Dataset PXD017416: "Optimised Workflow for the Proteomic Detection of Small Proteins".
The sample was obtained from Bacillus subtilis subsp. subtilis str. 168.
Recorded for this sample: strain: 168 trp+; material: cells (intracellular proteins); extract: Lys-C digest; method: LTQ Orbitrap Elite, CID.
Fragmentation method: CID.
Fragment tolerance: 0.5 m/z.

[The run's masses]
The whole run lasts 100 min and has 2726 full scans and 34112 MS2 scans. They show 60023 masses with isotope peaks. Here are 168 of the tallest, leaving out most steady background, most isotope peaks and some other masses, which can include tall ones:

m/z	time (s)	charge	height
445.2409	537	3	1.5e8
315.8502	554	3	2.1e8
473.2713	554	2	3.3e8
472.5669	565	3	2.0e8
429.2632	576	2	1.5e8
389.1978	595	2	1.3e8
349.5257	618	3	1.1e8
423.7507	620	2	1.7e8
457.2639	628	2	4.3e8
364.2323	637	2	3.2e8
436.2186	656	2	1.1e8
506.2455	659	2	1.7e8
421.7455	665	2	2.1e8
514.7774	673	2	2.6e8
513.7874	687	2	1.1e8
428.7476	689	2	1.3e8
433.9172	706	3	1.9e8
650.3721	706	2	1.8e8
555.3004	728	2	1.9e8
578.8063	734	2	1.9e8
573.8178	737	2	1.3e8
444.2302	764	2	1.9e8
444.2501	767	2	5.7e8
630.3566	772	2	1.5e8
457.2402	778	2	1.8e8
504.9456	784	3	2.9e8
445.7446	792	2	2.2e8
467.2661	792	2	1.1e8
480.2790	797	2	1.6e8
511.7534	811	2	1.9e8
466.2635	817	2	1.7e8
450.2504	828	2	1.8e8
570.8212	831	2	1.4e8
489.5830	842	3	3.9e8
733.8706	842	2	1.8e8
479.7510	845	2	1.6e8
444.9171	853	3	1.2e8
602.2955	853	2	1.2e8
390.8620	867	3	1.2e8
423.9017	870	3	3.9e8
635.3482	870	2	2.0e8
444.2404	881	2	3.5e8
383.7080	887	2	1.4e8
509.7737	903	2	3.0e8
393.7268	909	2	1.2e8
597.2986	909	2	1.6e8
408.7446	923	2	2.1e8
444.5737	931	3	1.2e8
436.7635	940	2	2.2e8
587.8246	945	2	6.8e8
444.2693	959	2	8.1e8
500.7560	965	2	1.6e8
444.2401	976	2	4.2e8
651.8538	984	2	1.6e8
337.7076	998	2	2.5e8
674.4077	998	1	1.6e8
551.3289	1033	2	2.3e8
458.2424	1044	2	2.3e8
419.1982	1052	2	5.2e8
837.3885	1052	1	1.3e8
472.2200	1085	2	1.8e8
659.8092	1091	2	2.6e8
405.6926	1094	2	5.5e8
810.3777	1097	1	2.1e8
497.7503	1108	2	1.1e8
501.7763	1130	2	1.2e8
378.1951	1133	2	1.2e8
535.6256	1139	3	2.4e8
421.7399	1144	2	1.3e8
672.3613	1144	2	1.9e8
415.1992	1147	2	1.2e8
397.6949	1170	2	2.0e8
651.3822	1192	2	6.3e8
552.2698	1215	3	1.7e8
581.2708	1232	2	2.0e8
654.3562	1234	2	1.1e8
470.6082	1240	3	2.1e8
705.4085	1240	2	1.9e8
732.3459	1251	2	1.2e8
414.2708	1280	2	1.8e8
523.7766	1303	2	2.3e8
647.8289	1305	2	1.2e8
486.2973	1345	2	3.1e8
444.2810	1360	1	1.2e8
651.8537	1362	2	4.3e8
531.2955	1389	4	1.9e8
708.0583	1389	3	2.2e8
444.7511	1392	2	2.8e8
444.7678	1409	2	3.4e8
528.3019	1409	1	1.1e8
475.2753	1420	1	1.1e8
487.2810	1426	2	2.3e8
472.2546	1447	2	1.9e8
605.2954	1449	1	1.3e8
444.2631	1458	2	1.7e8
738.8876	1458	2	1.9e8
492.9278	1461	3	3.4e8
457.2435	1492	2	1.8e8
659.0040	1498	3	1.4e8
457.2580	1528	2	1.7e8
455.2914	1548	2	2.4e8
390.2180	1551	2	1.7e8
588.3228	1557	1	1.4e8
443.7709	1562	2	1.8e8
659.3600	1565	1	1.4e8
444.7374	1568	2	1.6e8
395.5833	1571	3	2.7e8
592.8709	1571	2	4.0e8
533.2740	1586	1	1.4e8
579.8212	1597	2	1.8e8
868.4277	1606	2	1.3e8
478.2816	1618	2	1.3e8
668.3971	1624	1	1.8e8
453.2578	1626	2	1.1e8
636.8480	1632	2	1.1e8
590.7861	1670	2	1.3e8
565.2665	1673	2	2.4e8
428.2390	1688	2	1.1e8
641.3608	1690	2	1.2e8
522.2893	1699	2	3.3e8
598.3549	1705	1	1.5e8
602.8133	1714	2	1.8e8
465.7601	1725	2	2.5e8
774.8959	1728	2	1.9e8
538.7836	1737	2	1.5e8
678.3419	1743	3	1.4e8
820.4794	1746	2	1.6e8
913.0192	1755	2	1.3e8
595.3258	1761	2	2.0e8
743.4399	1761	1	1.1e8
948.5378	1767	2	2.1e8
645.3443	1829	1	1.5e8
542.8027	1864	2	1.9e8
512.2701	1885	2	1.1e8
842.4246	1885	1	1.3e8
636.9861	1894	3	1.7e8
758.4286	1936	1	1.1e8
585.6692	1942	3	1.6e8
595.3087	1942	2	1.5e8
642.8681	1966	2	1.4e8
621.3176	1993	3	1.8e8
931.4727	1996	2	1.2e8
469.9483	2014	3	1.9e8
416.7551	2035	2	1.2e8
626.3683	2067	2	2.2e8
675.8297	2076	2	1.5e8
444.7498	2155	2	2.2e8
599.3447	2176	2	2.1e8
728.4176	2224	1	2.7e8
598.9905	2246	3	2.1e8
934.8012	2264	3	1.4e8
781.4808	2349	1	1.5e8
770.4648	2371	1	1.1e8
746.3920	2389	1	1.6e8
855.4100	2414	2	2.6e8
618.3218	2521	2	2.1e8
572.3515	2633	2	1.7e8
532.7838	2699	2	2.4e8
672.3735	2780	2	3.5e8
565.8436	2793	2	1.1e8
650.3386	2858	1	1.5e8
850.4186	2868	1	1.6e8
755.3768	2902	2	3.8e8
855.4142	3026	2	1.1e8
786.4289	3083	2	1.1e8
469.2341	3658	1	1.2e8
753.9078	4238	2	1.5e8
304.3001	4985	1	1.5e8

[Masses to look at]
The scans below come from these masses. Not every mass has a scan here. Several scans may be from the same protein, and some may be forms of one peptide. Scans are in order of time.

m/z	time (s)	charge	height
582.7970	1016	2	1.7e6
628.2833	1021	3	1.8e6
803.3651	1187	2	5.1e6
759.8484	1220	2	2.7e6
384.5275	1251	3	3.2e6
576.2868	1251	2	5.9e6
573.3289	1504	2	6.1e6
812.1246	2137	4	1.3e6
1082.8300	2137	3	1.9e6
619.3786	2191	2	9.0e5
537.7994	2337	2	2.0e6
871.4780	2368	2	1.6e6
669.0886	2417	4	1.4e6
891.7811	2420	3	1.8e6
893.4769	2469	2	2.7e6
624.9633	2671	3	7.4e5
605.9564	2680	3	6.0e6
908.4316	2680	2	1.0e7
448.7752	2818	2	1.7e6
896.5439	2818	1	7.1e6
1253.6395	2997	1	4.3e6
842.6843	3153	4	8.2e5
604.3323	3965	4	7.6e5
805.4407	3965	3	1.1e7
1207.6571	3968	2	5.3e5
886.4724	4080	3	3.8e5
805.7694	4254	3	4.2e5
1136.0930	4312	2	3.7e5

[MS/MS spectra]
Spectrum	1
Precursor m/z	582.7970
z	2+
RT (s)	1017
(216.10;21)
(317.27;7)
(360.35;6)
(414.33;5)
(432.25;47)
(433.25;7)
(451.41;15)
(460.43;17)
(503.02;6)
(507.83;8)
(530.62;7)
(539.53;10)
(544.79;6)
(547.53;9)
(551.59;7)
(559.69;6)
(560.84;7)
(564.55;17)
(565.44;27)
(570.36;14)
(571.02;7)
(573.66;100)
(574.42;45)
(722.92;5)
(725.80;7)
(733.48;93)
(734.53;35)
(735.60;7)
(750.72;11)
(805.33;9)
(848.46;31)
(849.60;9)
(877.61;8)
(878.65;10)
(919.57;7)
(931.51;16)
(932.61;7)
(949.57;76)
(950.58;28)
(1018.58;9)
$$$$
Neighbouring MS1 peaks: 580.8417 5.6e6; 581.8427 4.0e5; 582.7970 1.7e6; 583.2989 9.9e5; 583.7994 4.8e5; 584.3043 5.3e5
What each peak is:
* 360.35 = y3
* 733.48 = y6
* 848.46 = y7
* 949.57 = y8
* 539.53 = y9++
* 216.10 = b2
* 317.27 = b3
* 432.25 = b4
* 805.33 = b7
* 919.57 = b8
* 460.43 = b8++
* 1018.58 = b9
* 931.51 = y8-H2O
* 414.33 = b4-H2O
* 573.66 = precursor-H2O++
* 433.25 = b4 isotope
* 734.53 = y6 isotope
* 849.60 = y7 isotope
* 950.58 = y8 isotope
Putative peptide: SKTDPFENVK (confidence 0.99)
From: Quinol oxidase subunit 2 (qoxA, P34957)

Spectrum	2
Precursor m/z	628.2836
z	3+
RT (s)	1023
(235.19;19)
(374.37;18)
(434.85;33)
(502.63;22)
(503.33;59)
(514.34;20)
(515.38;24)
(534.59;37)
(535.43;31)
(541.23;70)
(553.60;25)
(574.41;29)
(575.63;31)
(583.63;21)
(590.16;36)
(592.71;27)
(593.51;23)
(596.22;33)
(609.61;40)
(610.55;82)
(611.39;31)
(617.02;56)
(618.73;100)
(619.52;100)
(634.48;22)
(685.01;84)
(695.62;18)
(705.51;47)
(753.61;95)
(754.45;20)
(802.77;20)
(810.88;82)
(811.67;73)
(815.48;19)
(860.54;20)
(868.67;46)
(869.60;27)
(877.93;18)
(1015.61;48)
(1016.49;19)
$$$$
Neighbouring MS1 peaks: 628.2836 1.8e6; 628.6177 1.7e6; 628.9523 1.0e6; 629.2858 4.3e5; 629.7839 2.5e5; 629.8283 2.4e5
What each peak is:
* 374.37 = y3
* 503.33 = y4
* 634.48 = y5
* 705.51 = y6
* 868.67 = y7
* 592.71 = y10++
* 685.01 = y12++
* 753.61 = y13++
* 810.88 = y14++
* 541.23 = y14+++
* 515.38 = b4
* 815.48 = b7
* 1015.61 = b9
* 590.16 = b10++
* 583.63 = y10-H2O++
* 235.19 = a2
* 434.85 = y7++ or b8-H2O++
* 869.60 = y7 isotope
* 1016.49 = b9 isotope
Putative peptide: YVDHGQDAEYAMEARK (confidence 0.99)
From: Quinol oxidase subunit 2 (qoxA, P34957)

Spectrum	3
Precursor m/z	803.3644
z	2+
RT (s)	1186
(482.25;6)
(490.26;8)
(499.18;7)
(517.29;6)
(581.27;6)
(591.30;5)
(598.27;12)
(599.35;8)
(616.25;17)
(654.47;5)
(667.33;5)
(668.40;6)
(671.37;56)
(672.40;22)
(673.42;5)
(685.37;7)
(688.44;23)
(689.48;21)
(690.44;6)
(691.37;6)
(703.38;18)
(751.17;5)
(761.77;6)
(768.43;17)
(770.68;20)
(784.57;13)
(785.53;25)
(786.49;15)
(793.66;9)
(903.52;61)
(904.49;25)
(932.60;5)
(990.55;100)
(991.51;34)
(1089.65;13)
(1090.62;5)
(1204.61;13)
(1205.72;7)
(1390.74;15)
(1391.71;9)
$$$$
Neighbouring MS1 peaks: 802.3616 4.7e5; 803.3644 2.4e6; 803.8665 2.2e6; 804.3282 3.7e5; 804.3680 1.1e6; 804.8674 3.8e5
What each peak is:
* 490.26 = y4
* 691.37 = y6
* 903.52 = y8
* 990.55 = y9
* 1089.65 = y10
* 1204.61 = y11
* 667.33 = y12++
* 1390.74 = y13
* 517.29 = b5
* 616.25 = b6
* 703.38 = b7
* 499.18 = b5-H2O
* 598.27 = b6-H2O
* 685.37 = b7-H2O
* 904.49 = y8 isotope
* 991.51 = y9 isotope
* 1090.62 = y10 isotope
* 1205.72 = y11 isotope
* 1391.71 = y13 isotope
Putative peptide: SQGEDVSPDSNIETK (confidence 0.99)
From: Membrane-bound protein LytA (lytA, Q02112)

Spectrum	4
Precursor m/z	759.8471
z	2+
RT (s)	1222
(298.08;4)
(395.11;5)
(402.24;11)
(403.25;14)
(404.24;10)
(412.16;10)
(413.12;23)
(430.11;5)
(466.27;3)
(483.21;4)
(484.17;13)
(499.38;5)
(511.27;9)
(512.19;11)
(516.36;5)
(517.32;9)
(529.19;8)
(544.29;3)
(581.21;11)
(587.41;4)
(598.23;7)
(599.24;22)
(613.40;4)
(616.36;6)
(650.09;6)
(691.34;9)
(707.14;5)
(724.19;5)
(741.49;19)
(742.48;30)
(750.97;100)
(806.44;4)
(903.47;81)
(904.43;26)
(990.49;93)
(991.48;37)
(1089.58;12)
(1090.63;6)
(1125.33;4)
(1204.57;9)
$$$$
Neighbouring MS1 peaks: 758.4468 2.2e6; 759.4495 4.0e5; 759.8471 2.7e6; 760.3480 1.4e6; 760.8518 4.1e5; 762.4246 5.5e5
Compared with scan 3, this peptide measures about 87.03 Da lighter. The peaks in common include scan 3's y6, y8, y9, y10 and y11. Moved by the same mass: scan 3's b5 to 430.11 (b4 here), b6 to 529.19 (b5 here), b7 to 616.36 (b6 here).
What each peak is:
* 691.34 = y6
* 806.44 = y7
* 903.47 = y8
* 990.49 = y9
* 1089.58 = y10
* 1204.57 = y11
* 430.11 = b4
* 529.19 = b5
* 616.36 = b6
* 587.41 = y5-NH3
* 298.08 = b3-NH3
* 412.16 = b4-H2O
* 413.12 = b4-NH3
* 511.27 = b5-H2O
* 512.19 = b5-NH3
* 598.23 = b6-H2O
* 599.24 = b6-NH3
* 402.24 = a4
* 750.97 = precursor-H2O++
* 904.43 = y8 isotope
* 991.48 = y9 isotope
* 1090.63 = y10 isotope
Putative peptide: QGEDVSPDSNIETK (confidence 0.90)
From: Membrane-bound protein LytA (lytA, Q02112)

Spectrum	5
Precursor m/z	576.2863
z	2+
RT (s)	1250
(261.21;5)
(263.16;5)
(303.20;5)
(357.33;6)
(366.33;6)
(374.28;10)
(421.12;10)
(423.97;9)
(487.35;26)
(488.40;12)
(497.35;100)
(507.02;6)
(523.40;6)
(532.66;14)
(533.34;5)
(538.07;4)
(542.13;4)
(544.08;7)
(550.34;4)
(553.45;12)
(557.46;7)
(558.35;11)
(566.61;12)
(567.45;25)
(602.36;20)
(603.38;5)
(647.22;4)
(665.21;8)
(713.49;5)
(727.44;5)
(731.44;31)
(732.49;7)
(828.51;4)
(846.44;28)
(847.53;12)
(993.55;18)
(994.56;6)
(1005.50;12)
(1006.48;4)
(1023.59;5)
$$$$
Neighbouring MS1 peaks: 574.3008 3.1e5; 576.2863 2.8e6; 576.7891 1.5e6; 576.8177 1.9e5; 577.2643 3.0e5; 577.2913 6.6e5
What each peak is:
* 303.20 = y2
* 374.28 = y3
* 487.35 = y4
* 602.36 = y5
* 731.44 = y6
* 366.33 = y6++
* 846.44 = y7
* 423.97 = y7++
* 993.55 = y8
* 497.35 = y8++
* 532.66 = y9++
* 421.12 = b4
* 550.34 = b5
* 665.21 = b6
* 1005.50 = b9
* 713.49 = y6-H2O
* 828.51 = y7-H2O
* 647.22 = b6-H2O
* 567.45 = precursor-H2O++
* 488.40 = y4 isotope
* 603.38 = y5 isotope
* 732.49 = y6 isotope
* 847.53 = y7 isotope
* 994.56 = y8 isotope
* 1006.48 = b9 isotope
Putative peptide: SAFDEDLARK (confidence 0.99)
From: N5-carboxyaminoimidazole ribonucleotide mutase (purE, P12044)

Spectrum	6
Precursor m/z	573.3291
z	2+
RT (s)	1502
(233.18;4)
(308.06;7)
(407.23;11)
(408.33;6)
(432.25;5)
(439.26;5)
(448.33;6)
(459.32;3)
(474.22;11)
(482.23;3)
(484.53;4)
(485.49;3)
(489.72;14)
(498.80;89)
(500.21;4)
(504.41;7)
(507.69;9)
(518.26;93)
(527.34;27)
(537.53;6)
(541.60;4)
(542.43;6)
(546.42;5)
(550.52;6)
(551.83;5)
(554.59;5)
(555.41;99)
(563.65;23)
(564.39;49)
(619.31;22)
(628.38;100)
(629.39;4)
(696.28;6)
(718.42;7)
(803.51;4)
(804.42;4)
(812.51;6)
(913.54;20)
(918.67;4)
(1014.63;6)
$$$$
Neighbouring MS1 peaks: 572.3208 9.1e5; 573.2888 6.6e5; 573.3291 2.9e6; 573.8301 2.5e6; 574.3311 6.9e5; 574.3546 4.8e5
What each peak is:
* 233.18 = y2
* 518.26 = y5
* 619.31 = y6
* 803.51 = y8
* 527.34 = b5
* 628.38 = b6
* 812.51 = b8
* 407.23 = b8++
* 913.54 = b9
* 1014.63 = b10
* 507.69 = b10++
* 500.21 = y5-H2O
* 498.80 = b10-H2O++
* 564.39 = precursor-H2O++
* 629.39 = b6 isotope
Putative peptide: RVSALTPSTTL (confidence 0.99)
From: Aspartate aminotransferase (aspB, P53001)

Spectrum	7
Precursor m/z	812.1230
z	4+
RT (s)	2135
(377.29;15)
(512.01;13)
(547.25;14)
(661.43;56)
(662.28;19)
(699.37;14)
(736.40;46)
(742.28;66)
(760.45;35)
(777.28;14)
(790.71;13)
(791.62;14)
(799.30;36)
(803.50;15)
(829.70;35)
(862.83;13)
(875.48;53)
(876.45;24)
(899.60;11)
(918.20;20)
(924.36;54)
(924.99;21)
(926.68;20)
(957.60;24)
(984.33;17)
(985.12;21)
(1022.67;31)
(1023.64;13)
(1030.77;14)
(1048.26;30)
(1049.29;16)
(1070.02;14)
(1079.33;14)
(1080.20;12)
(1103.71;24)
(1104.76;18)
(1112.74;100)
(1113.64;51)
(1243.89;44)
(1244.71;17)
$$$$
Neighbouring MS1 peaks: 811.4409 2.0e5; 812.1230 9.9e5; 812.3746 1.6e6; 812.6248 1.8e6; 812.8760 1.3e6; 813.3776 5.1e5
What each peak is:
* 377.29 = y3
* 547.25 = y5
* 661.43 = y6
* 760.45 = y7
* 875.48 = y8
* 1022.67 = y9
* 512.01 = y9++
* 790.71 = y21+++
* 899.60 = y24+++
* 1030.77 = y27+++
* 926.68 = b17++
* 984.33 = b18++
* 1048.26 = b19++
* 699.37 = b19+++
* 1112.74 = b20++
* 742.28 = b20+++
* 1243.89 = b22++
* 829.70 = b22+++
* 924.36 = b25+++
* 1103.71 = b20-H2O++
* 662.28 = y6 isotope
* 876.45 = y8 isotope
* 1023.64 = y9 isotope
Putative peptide: VGTYEGRNANFTGEHFADQEFDVNAVTEK (confidence 0.90)
From: Quinol oxidase subunit 2 (qoxA, P34957)

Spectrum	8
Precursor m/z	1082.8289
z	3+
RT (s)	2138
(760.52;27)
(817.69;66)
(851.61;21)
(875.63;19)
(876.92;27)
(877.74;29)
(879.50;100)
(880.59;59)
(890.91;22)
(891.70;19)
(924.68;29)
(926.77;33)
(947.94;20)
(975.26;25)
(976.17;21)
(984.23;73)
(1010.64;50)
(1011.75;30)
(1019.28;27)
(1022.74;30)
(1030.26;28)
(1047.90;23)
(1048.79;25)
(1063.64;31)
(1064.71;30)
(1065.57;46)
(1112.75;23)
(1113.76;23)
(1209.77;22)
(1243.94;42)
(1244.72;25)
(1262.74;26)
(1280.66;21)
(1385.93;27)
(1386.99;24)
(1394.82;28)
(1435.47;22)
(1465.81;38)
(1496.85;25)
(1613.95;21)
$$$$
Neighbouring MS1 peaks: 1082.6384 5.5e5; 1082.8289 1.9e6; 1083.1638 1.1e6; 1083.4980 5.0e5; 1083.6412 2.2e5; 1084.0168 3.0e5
What each peak is:
* 760.52 = y7
* 875.63 = y8
* 1022.74 = y9
* 1394.82 = y12
* 1465.81 = y13
* 1019.28 = y18++
* 1209.77 = b11
* 1496.85 = b14
* 817.69 = b15++
* 890.91 = b16++
* 926.77 = b17++
* 984.23 = b18++
* 1112.75 = b20++
* 1243.94 = b22++
* 1385.93 = b25++
* 1435.47 = b26++
* 1262.74 = y11-NH3
* 975.26 = b18-H2O++
Putative peptide: VGTYEGRNANFTGEHFADQEFDVNAVTEK via the M+1 peak (confidence 0.50); or VGTYEGRNAN(deam)FTGEHFADQEFDVNAVTEK (confidence 0.15); or VGTYEGRN(deam)ANFTGEHFADQEFDVNAVTEK (confidence 0.10); or VGTYEGRNANFTGEHFADQ(deam)EFDVNAVTEK (confidence 0.10)
From: Quinol oxidase subunit 2 (qoxA, P34957)

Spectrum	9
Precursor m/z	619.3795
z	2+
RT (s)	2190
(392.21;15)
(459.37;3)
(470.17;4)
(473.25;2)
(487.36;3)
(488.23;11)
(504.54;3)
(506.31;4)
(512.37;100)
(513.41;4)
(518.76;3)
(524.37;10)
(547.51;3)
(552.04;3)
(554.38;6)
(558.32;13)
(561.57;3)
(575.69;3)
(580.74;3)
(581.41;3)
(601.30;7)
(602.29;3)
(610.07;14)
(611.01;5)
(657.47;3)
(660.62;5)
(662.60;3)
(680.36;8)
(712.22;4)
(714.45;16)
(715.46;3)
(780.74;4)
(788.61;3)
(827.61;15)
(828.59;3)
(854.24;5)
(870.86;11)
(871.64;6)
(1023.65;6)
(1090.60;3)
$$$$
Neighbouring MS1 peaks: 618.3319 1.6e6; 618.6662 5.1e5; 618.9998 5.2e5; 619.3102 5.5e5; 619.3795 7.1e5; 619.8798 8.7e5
What each peak is:
* 558.32 = y5
* 657.47 = y6
* 714.45 = y7
* 827.61 = y8
* 1023.65 = y10
* 512.37 = y10++
* 524.37 = b5
* 581.41 = b6
* 680.36 = b7
* 506.31 = b5-H2O
* 662.60 = b7-H2O
* 610.07 = precursor-H2O++
* 715.46 = y7 isotope
* 828.59 = y8 isotope
Putative peptide: TLPVIGVPVQSK (confidence 0.90)
From: N5-carboxyaminoimidazole ribonucleotide mutase (purE, P12044)

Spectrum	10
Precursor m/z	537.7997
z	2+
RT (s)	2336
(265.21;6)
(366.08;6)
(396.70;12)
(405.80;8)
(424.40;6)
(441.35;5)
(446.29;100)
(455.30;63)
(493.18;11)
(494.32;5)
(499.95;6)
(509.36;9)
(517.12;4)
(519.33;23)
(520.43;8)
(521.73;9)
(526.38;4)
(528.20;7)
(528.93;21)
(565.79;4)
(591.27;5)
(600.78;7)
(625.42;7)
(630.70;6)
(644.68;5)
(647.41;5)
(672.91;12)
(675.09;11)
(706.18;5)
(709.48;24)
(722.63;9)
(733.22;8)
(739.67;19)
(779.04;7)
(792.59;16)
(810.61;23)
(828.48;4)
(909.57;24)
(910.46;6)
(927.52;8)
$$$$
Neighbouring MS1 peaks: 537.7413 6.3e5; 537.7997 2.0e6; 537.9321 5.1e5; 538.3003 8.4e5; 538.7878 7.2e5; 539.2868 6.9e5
What each peak is:
* 265.21 = y2
* 366.08 = y3
* 709.48 = b6
* 810.61 = b7
* 909.57 = b8
* 455.30 = b8++
* 792.59 = b7-H2O
* 446.29 = b8-H2O++
* 528.93 = precursor-H2O++
* 910.46 = b8 isotope
Putative peptide: RPDQLVTVF (confidence 0.95)
From: Bacilliredoxin BrxB (brxB, P54534)

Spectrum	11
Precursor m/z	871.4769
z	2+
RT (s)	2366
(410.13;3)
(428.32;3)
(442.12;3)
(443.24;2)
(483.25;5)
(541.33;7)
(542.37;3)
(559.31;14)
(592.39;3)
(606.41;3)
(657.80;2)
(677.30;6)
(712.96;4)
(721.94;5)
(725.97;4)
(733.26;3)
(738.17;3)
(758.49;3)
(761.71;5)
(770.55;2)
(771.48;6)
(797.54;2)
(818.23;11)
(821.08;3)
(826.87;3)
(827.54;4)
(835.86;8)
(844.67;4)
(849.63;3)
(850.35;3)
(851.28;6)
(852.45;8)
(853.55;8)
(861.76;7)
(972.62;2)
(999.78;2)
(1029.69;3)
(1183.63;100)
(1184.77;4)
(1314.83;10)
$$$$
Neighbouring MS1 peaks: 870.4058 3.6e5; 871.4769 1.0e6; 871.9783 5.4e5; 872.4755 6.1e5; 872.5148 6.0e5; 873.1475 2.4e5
What each peak is:
* 606.41 = y6
* 677.30 = y7
* 972.62 = y10
* 1029.69 = y11
* 1183.63 = y13
* 592.39 = y13++
* 1314.83 = y14
* 657.80 = y14++
* 721.94 = y15++
* 771.48 = y16++
* 428.32 = b4
* 559.31 = b5
* 770.55 = b8
* 758.49 = y8-H2O
* 410.13 = b4-H2O
* 541.33 = b5-H2O
* 852.45 = b9-NH3
* 1184.77 = y13 isotope
Putative peptide: SIVQMPGGVPVATTSIGK (confidence 0.99)
From: N5-carboxyaminoimidazole ribonucleotide mutase (purE, P12044)

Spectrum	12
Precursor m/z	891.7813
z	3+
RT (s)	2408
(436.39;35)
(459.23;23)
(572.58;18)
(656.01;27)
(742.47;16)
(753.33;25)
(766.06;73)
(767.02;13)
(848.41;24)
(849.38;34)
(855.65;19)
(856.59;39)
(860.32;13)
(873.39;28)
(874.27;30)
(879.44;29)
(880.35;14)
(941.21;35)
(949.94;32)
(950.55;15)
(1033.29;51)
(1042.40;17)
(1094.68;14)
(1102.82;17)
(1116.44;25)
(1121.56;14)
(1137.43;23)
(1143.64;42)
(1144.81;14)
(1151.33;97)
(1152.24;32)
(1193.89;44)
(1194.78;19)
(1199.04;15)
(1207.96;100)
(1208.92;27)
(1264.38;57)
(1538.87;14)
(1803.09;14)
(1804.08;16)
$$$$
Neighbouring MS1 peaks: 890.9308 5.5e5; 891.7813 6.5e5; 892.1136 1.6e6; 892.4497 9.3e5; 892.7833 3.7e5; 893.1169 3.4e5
What each peak is:
* 1143.64 = y11
* 572.58 = y11++
* 1803.09 = y16
* 436.39 = b8++
* 656.01 = b11++
* 766.06 = b13++
* 949.94 = b17++
* 1042.40 = b19++
* 1207.96 = b22++
* 1264.38 = b23++
* 941.21 = b17-H2O++
* 1151.33 = y20++ or b21++
* 1199.04 = b22-NH3++ or b22-H2O++
* 1144.81 = y11 isotope
* 1804.08 = y16 isotope
Putative peptide: EATARARDYFEGYPPSSPSFAILK (confidence 0.90)
From: Bacilliredoxin BrxB (brxB, P54534)

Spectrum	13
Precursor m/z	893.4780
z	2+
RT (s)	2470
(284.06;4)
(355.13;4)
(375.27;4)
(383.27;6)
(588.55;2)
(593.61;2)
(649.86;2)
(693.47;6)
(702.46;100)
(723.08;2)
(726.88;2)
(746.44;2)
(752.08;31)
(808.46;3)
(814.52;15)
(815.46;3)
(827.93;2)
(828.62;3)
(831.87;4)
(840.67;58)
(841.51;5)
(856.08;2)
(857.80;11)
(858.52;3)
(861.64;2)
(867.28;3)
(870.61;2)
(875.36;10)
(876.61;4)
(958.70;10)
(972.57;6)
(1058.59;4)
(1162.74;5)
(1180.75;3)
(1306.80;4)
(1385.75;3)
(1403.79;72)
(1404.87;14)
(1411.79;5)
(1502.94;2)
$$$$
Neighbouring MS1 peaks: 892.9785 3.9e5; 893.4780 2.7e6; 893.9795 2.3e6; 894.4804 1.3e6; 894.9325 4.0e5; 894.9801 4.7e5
What each peak is:
* 375.27 = y3
* 588.55 = y5
* 814.52 = y7
* 958.70 = y9
* 1162.74 = y11
* 1306.80 = y13
* 1403.79 = y14
* 702.46 = y14++
* 1502.94 = y15
* 752.08 = y15++
* 808.46 = y16++
* 383.27 = b4
* 828.62 = b9
* 972.57 = b11
* 1411.79 = b15
* 1385.75 = y14-H2O
* 693.47 = y14-H2O++
* 1180.75 = b13-H2O
* 815.46 = y7 isotope
* 1404.87 = y14 isotope
Putative peptide: VAIVPGSGFGSPENVRLS (confidence 0.99)
From: Aspartate aminotransferase (aspB, P53001)

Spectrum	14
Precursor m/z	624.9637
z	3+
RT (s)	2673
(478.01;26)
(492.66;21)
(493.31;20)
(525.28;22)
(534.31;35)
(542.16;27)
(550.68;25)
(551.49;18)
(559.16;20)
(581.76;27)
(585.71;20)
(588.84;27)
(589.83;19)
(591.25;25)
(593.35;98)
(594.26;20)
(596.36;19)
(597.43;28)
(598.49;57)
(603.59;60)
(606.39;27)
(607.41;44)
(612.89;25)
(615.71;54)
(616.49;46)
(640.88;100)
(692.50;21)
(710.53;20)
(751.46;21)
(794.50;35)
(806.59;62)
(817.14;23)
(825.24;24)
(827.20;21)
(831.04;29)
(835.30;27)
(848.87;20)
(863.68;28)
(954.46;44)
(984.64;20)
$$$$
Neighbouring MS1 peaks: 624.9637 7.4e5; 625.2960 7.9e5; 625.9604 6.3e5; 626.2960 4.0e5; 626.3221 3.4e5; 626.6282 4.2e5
What each peak is:
* 593.35 = y4
* 692.50 = y5
* 806.59 = y6
* 597.43 = b5
* 710.53 = b6
* 825.24 = b7
* 954.46 = b8
* 478.01 = b8++
* 534.31 = b9++
* 591.25 = b10++
* 640.88 = b11++
* 594.26 = y4 isotope
Putative peptide: HAC(cam)DILDELNVPYE(cam)K (confidence 0.65)
From: N5-carboxyaminoimidazole ribonucleotide mutase (purE, P12044), if the peptide is right

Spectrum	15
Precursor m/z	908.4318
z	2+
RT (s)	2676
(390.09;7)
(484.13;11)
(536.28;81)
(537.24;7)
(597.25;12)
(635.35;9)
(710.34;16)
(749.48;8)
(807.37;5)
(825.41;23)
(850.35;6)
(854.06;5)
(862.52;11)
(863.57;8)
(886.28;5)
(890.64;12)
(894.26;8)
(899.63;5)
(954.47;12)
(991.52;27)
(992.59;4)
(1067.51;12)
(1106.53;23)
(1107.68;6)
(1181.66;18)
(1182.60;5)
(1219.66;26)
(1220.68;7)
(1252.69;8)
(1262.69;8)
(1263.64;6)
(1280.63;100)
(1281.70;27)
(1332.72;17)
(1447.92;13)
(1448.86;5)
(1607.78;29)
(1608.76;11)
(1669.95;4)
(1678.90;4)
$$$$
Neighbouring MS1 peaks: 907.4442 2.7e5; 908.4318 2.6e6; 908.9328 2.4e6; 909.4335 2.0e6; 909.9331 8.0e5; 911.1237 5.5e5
What each peak is:
* 536.28 = y4
* 635.35 = y5
* 749.48 = y6
* 862.52 = y7
* 991.52 = y8
* 1106.53 = y9
* 1219.66 = y10
* 1332.72 = y11
* 1447.92 = y12
* 1607.78 = y13
* 1678.90 = y14
* 484.13 = b4
* 597.25 = b5
* 710.34 = b6
* 825.41 = b7
* 954.47 = b8
* 1067.51 = b9
* 1181.66 = b10
* 1280.63 = b11
* 1669.95 = b14
* 807.37 = b7-H2O
* 1262.69 = b11-H2O
* 1252.69 = a11
* 899.63 = precursor-H2O++
* 537.24 = y4 isotope
* 863.57 = y7 isotope
* 992.59 = y8 isotope
* 1107.68 = y9 isotope
* 1182.60 = b10 isotope
* 1220.68 = y10 isotope
* 1281.70 = b11 isotope
* 1448.86 = y12 isotope
* 1608.76 = y13 isotope
Putative peptide: HAC(cam)DILDELNVPYEK (confidence 0.99)
From: N5-carboxyaminoimidazole ribonucleotide mutase (purE, P12044)

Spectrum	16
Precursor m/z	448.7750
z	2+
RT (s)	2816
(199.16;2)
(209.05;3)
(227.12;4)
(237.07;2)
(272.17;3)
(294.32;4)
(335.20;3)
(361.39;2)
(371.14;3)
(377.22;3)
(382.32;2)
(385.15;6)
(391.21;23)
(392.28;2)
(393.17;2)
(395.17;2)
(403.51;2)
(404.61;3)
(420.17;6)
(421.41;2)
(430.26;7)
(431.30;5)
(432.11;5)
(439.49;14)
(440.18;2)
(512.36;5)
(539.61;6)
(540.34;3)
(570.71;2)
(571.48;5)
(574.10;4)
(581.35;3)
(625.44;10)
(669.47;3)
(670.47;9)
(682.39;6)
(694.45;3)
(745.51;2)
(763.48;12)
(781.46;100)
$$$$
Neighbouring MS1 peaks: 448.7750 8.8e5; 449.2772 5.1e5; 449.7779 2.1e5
What each peak is:
* 272.17 = y3
* 581.35 = y6
* 694.45 = y7
* 512.36 = b5
* 625.44 = b6
* 682.39 = b7
* 781.46 = b8
* 395.17 = b4-H2O
* 763.48 = b8-H2O
* 439.49 = precursor-H2O++
Putative peptide: TTLPVIGVP (confidence 0.99)
From: N5-carboxyaminoimidazole ribonucleotide mutase (purE, P12044)

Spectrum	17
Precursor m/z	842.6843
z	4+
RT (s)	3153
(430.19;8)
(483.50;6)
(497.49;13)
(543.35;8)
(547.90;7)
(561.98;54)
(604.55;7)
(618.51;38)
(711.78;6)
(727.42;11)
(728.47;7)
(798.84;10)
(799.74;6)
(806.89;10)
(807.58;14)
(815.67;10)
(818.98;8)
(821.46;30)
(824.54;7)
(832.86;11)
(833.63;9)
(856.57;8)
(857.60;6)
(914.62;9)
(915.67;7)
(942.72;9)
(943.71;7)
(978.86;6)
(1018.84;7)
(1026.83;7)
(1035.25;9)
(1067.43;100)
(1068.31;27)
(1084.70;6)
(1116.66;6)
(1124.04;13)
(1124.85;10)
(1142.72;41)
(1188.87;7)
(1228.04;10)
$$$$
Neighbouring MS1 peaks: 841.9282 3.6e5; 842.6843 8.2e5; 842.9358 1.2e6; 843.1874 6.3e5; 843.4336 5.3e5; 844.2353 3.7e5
What each peak is:
* 914.62 = y8
* 1018.84 = y17++
* 1067.43 = y18++
* 1124.04 = y19++
* 727.42 = b6
* 856.57 = b7
* 497.49 = b8++
* 561.98 = b9++
* 618.51 = b10++
* 1228.04 = b20++
* 915.67 = y8 isotope
Putative peptide: ARAWLEEHEIPFVERNIFSEPLSIDEIK (confidence 0.90)
From: Global transcriptional regulator Spx (spx, O31602)

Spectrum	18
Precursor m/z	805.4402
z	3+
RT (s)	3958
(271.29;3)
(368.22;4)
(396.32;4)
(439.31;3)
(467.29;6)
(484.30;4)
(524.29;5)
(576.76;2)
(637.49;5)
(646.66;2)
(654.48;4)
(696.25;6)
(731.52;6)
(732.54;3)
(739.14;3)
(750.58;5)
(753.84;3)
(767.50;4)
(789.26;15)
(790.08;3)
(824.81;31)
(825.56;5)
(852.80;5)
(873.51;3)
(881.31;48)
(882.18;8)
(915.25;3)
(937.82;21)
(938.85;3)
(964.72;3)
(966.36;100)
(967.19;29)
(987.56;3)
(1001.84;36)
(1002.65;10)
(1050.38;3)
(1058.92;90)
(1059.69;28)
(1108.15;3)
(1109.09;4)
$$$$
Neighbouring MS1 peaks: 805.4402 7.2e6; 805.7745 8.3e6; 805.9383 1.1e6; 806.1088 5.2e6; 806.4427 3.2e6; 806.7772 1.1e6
What each peak is:
* 731.52 = y6
* 789.26 = y14++
* 824.81 = y15++
* 881.31 = y16++
* 937.82 = y17++
* 966.36 = y18++
* 1001.84 = y19++
* 1058.92 = y20++
* 1108.15 = y21++
* 484.30 = b6
* 654.48 = b8
* 767.50 = b9
* 964.72 = b20++
* 396.32 = b5-NH3
* 467.29 = b6-NH3
* 524.29 = b7-NH3
* 637.49 = b8-NH3
* 750.58 = b9-NH3
* 732.54 = y6 isotope
Putative peptide: AGAVNAGLLAAQILSAFDEDLARK (confidence 0.90)
From: N5-carboxyaminoimidazole ribonucleotide mutase (purE, P12044)

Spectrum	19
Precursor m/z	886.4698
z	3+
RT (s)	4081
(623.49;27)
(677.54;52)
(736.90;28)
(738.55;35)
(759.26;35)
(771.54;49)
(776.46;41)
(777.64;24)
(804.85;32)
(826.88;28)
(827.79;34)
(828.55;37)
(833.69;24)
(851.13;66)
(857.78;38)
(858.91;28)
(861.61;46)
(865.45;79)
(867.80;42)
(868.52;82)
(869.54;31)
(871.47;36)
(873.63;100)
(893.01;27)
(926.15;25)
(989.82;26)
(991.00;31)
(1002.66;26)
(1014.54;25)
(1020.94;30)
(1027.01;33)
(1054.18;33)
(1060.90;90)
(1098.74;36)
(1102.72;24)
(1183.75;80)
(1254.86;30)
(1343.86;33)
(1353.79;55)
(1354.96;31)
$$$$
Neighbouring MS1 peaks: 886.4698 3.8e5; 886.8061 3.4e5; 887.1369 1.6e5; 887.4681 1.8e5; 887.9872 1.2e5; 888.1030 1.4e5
Relative to scan 11, this peptide measures about 915.45 Da heavier. Recurring here: scan 11's y7, y13 and y16++. Moved by the same mass: scan 11's b4 to 1343.86 (b13 here).
What each peak is:
* 677.54 = y7
* 776.46 = y8
* 873.63 = y9
* 1183.75 = y13
* 771.54 = y16++
* 871.47 = y18++
* 1343.86 = b13
* 893.01 = b18++
* 991.00 = b20++
* 1027.01 = b21++
* 777.64 = y8 isotope
Putative peptide: ALN(deam)GMDSLLSIVQMPGGVPVATTSIGK (confidence 0.80)
From: N5-carboxyaminoimidazole ribonucleotide mutase (purE, P12044), if the peptide is right

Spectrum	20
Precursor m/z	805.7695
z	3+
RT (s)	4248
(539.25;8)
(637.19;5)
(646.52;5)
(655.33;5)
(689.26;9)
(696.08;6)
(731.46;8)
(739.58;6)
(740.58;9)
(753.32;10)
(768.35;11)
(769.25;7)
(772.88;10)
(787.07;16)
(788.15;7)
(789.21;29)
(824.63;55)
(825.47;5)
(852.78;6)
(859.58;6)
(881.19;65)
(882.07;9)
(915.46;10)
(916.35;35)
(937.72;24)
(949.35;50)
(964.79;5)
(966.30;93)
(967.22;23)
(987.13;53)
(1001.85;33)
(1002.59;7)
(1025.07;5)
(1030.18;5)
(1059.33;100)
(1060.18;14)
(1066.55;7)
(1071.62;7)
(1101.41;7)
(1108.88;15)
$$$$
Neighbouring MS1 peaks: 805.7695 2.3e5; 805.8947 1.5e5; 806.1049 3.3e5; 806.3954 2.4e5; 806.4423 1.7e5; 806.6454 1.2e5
Against scan 18, this peptide measures about 0.99 Da heavier. The peaks in common include scan 18's y6, y14++, y15++, y16++, y17++, y18++, y19++ and y20++.
What each peak is:
* 731.46 = y6
* 689.26 = y12++
* 753.32 = y13++
* 789.21 = y14++
* 824.63 = y15++
* 881.19 = y16++
* 937.72 = y17++
* 966.30 = y18++
* 1001.85 = y19++
* 1059.33 = y20++
* 1108.88 = y21++
* 739.58 = y21+++
* 655.33 = b8
* 768.35 = b9
Putative peptide: AGAVN(deam)AGLLAAQILSAFDEDLARK (confidence 0.75)
From: N5-carboxyaminoimidazole ribonucleotide mutase (purE, P12044), if the peptide is right

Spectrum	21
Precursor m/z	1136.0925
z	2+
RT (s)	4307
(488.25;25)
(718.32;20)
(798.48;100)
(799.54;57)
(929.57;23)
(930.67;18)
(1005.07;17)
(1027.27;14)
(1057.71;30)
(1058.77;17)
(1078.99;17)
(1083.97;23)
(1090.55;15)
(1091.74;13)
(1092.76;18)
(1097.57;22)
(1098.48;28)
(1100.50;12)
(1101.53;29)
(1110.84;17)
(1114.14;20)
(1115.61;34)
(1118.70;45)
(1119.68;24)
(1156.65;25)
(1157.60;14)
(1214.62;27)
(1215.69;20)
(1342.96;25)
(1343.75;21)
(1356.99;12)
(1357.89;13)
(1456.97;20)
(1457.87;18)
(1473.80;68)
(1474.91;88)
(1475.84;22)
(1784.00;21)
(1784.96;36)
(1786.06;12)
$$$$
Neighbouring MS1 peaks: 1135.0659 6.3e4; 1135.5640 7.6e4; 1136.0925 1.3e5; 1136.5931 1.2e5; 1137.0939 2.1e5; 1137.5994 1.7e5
What each peak is:
* 488.25 = y5
* 798.48 = y9
* 929.57 = y10
* 1057.71 = y11
* 1156.65 = y12
* 1784.96 = y18
* 1115.61 = b11
* 1214.62 = b12
* 1473.80 = b14
* 1784.00 = b18
* 1097.57 = b11-H2O
* 799.54 = y9 isotope
* 1058.77 = y11 isotope
* 1157.60 = y12 isotope
* 1215.69 = b12 isotope
* 1786.06 = y18 isotope
Putative peptide: ALNGMDSLLSIVQMPGGVPVATT (confidence 0.90)
From: N5-carboxyaminoimidazole ribonucleotide mutase (purE, P12044)

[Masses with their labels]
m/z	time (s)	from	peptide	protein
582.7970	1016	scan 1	SKTDPFENVK	qoxA
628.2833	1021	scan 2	YVDHGQDAEYAMEARK	qoxA
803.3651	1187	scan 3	SQGEDVSPDSNIETK	lytA
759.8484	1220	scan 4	QGEDVSPDSNIETK	lytA
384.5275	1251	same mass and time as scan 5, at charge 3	SAFDEDLARK	purE
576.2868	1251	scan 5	SAFDEDLARK	purE
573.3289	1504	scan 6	RVSALTPSTTL	aspB
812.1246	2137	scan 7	VGTYEGRNANFTGEHFADQEFDVNAVTEK	qoxA
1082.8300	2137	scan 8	VGTYEGRNANFTGEHFADQEFDVNAVTEK via the M+1 peak (modification uncertain)	qoxA
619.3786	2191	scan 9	TLPVIGVPVQSK	purE
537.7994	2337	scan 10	RPDQLVTVF	brxB
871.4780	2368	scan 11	SIVQMPGGVPVATTSIGK	purE
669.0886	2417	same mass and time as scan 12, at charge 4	EATARARDYFEGYPPSSPSFAILK	brxB
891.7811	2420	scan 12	EATARARDYFEGYPPSSPSFAILK	brxB
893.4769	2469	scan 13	VAIVPGSGFGSPENVRLS	aspB
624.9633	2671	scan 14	HAC(cam)DILDELNVPYE(cam)K (uncertain)	purE, if the peptide is right
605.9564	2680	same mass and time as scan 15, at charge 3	HAC(cam)DILDELNVPYEK	purE
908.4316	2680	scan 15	HAC(cam)DILDELNVPYEK	purE
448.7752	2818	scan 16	TTLPVIGVP	purE
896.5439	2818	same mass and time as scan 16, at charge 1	TTLPVIGVP	purE
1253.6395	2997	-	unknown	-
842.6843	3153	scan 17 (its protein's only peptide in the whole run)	ARAWLEEHEIPFVERNIFSEPLSIDEIK	spx (rests on one peptide)
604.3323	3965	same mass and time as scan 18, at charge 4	AGAVNAGLLAAQILSAFDEDLARK	purE
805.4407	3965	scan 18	AGAVNAGLLAAQILSAFDEDLARK	purE
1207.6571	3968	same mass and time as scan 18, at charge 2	AGAVNAGLLAAQILSAFDEDLARK	purE
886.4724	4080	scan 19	ALN(deam)GMDSLLSIVQMPGGVPVATTSIGK (uncertain)	purE, if the peptide is right
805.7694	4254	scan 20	AGAVN(deam)AGLLAAQILSAFDEDLARK (uncertain)	purE, if the peptide is right
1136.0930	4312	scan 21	ALNGMDSLLSIVQMPGGVPVATT	purE

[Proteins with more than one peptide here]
- Scans 1, 2, 7 and 8: 3 peptides of Quinol oxidase subunit 2 (qoxA, P34957). These scans cover residues 204-232, 274-289 and 300-309 of its 321 residues.
- Scans 3 and 4: 2 peptides of Membrane-bound protein LytA (lytA, Q02112). These scans cover residues 24-38 of its 102 residues.
- Scans 5, 9, 11, 15, 16, 18 and 21: 7 peptides of N5-carboxyaminoimidazole ribonucleotide mutase (purE, P12044). These scans cover residues 20-34 and 79-142 of its 162 residues. Scans 14, 19 and 20 may belong here too.
- Scans 6 and 13: 2 peptides of Aspartate aminotransferase (aspB, P53001). These scans cover residues 6-16 and 353-370 of its 393 residues.
- Scans 10 and 12: 2 peptides of Bacilliredoxin BrxB (brxB, P54534). These scans cover residues 72-80 and 86-109 of its 145 residues.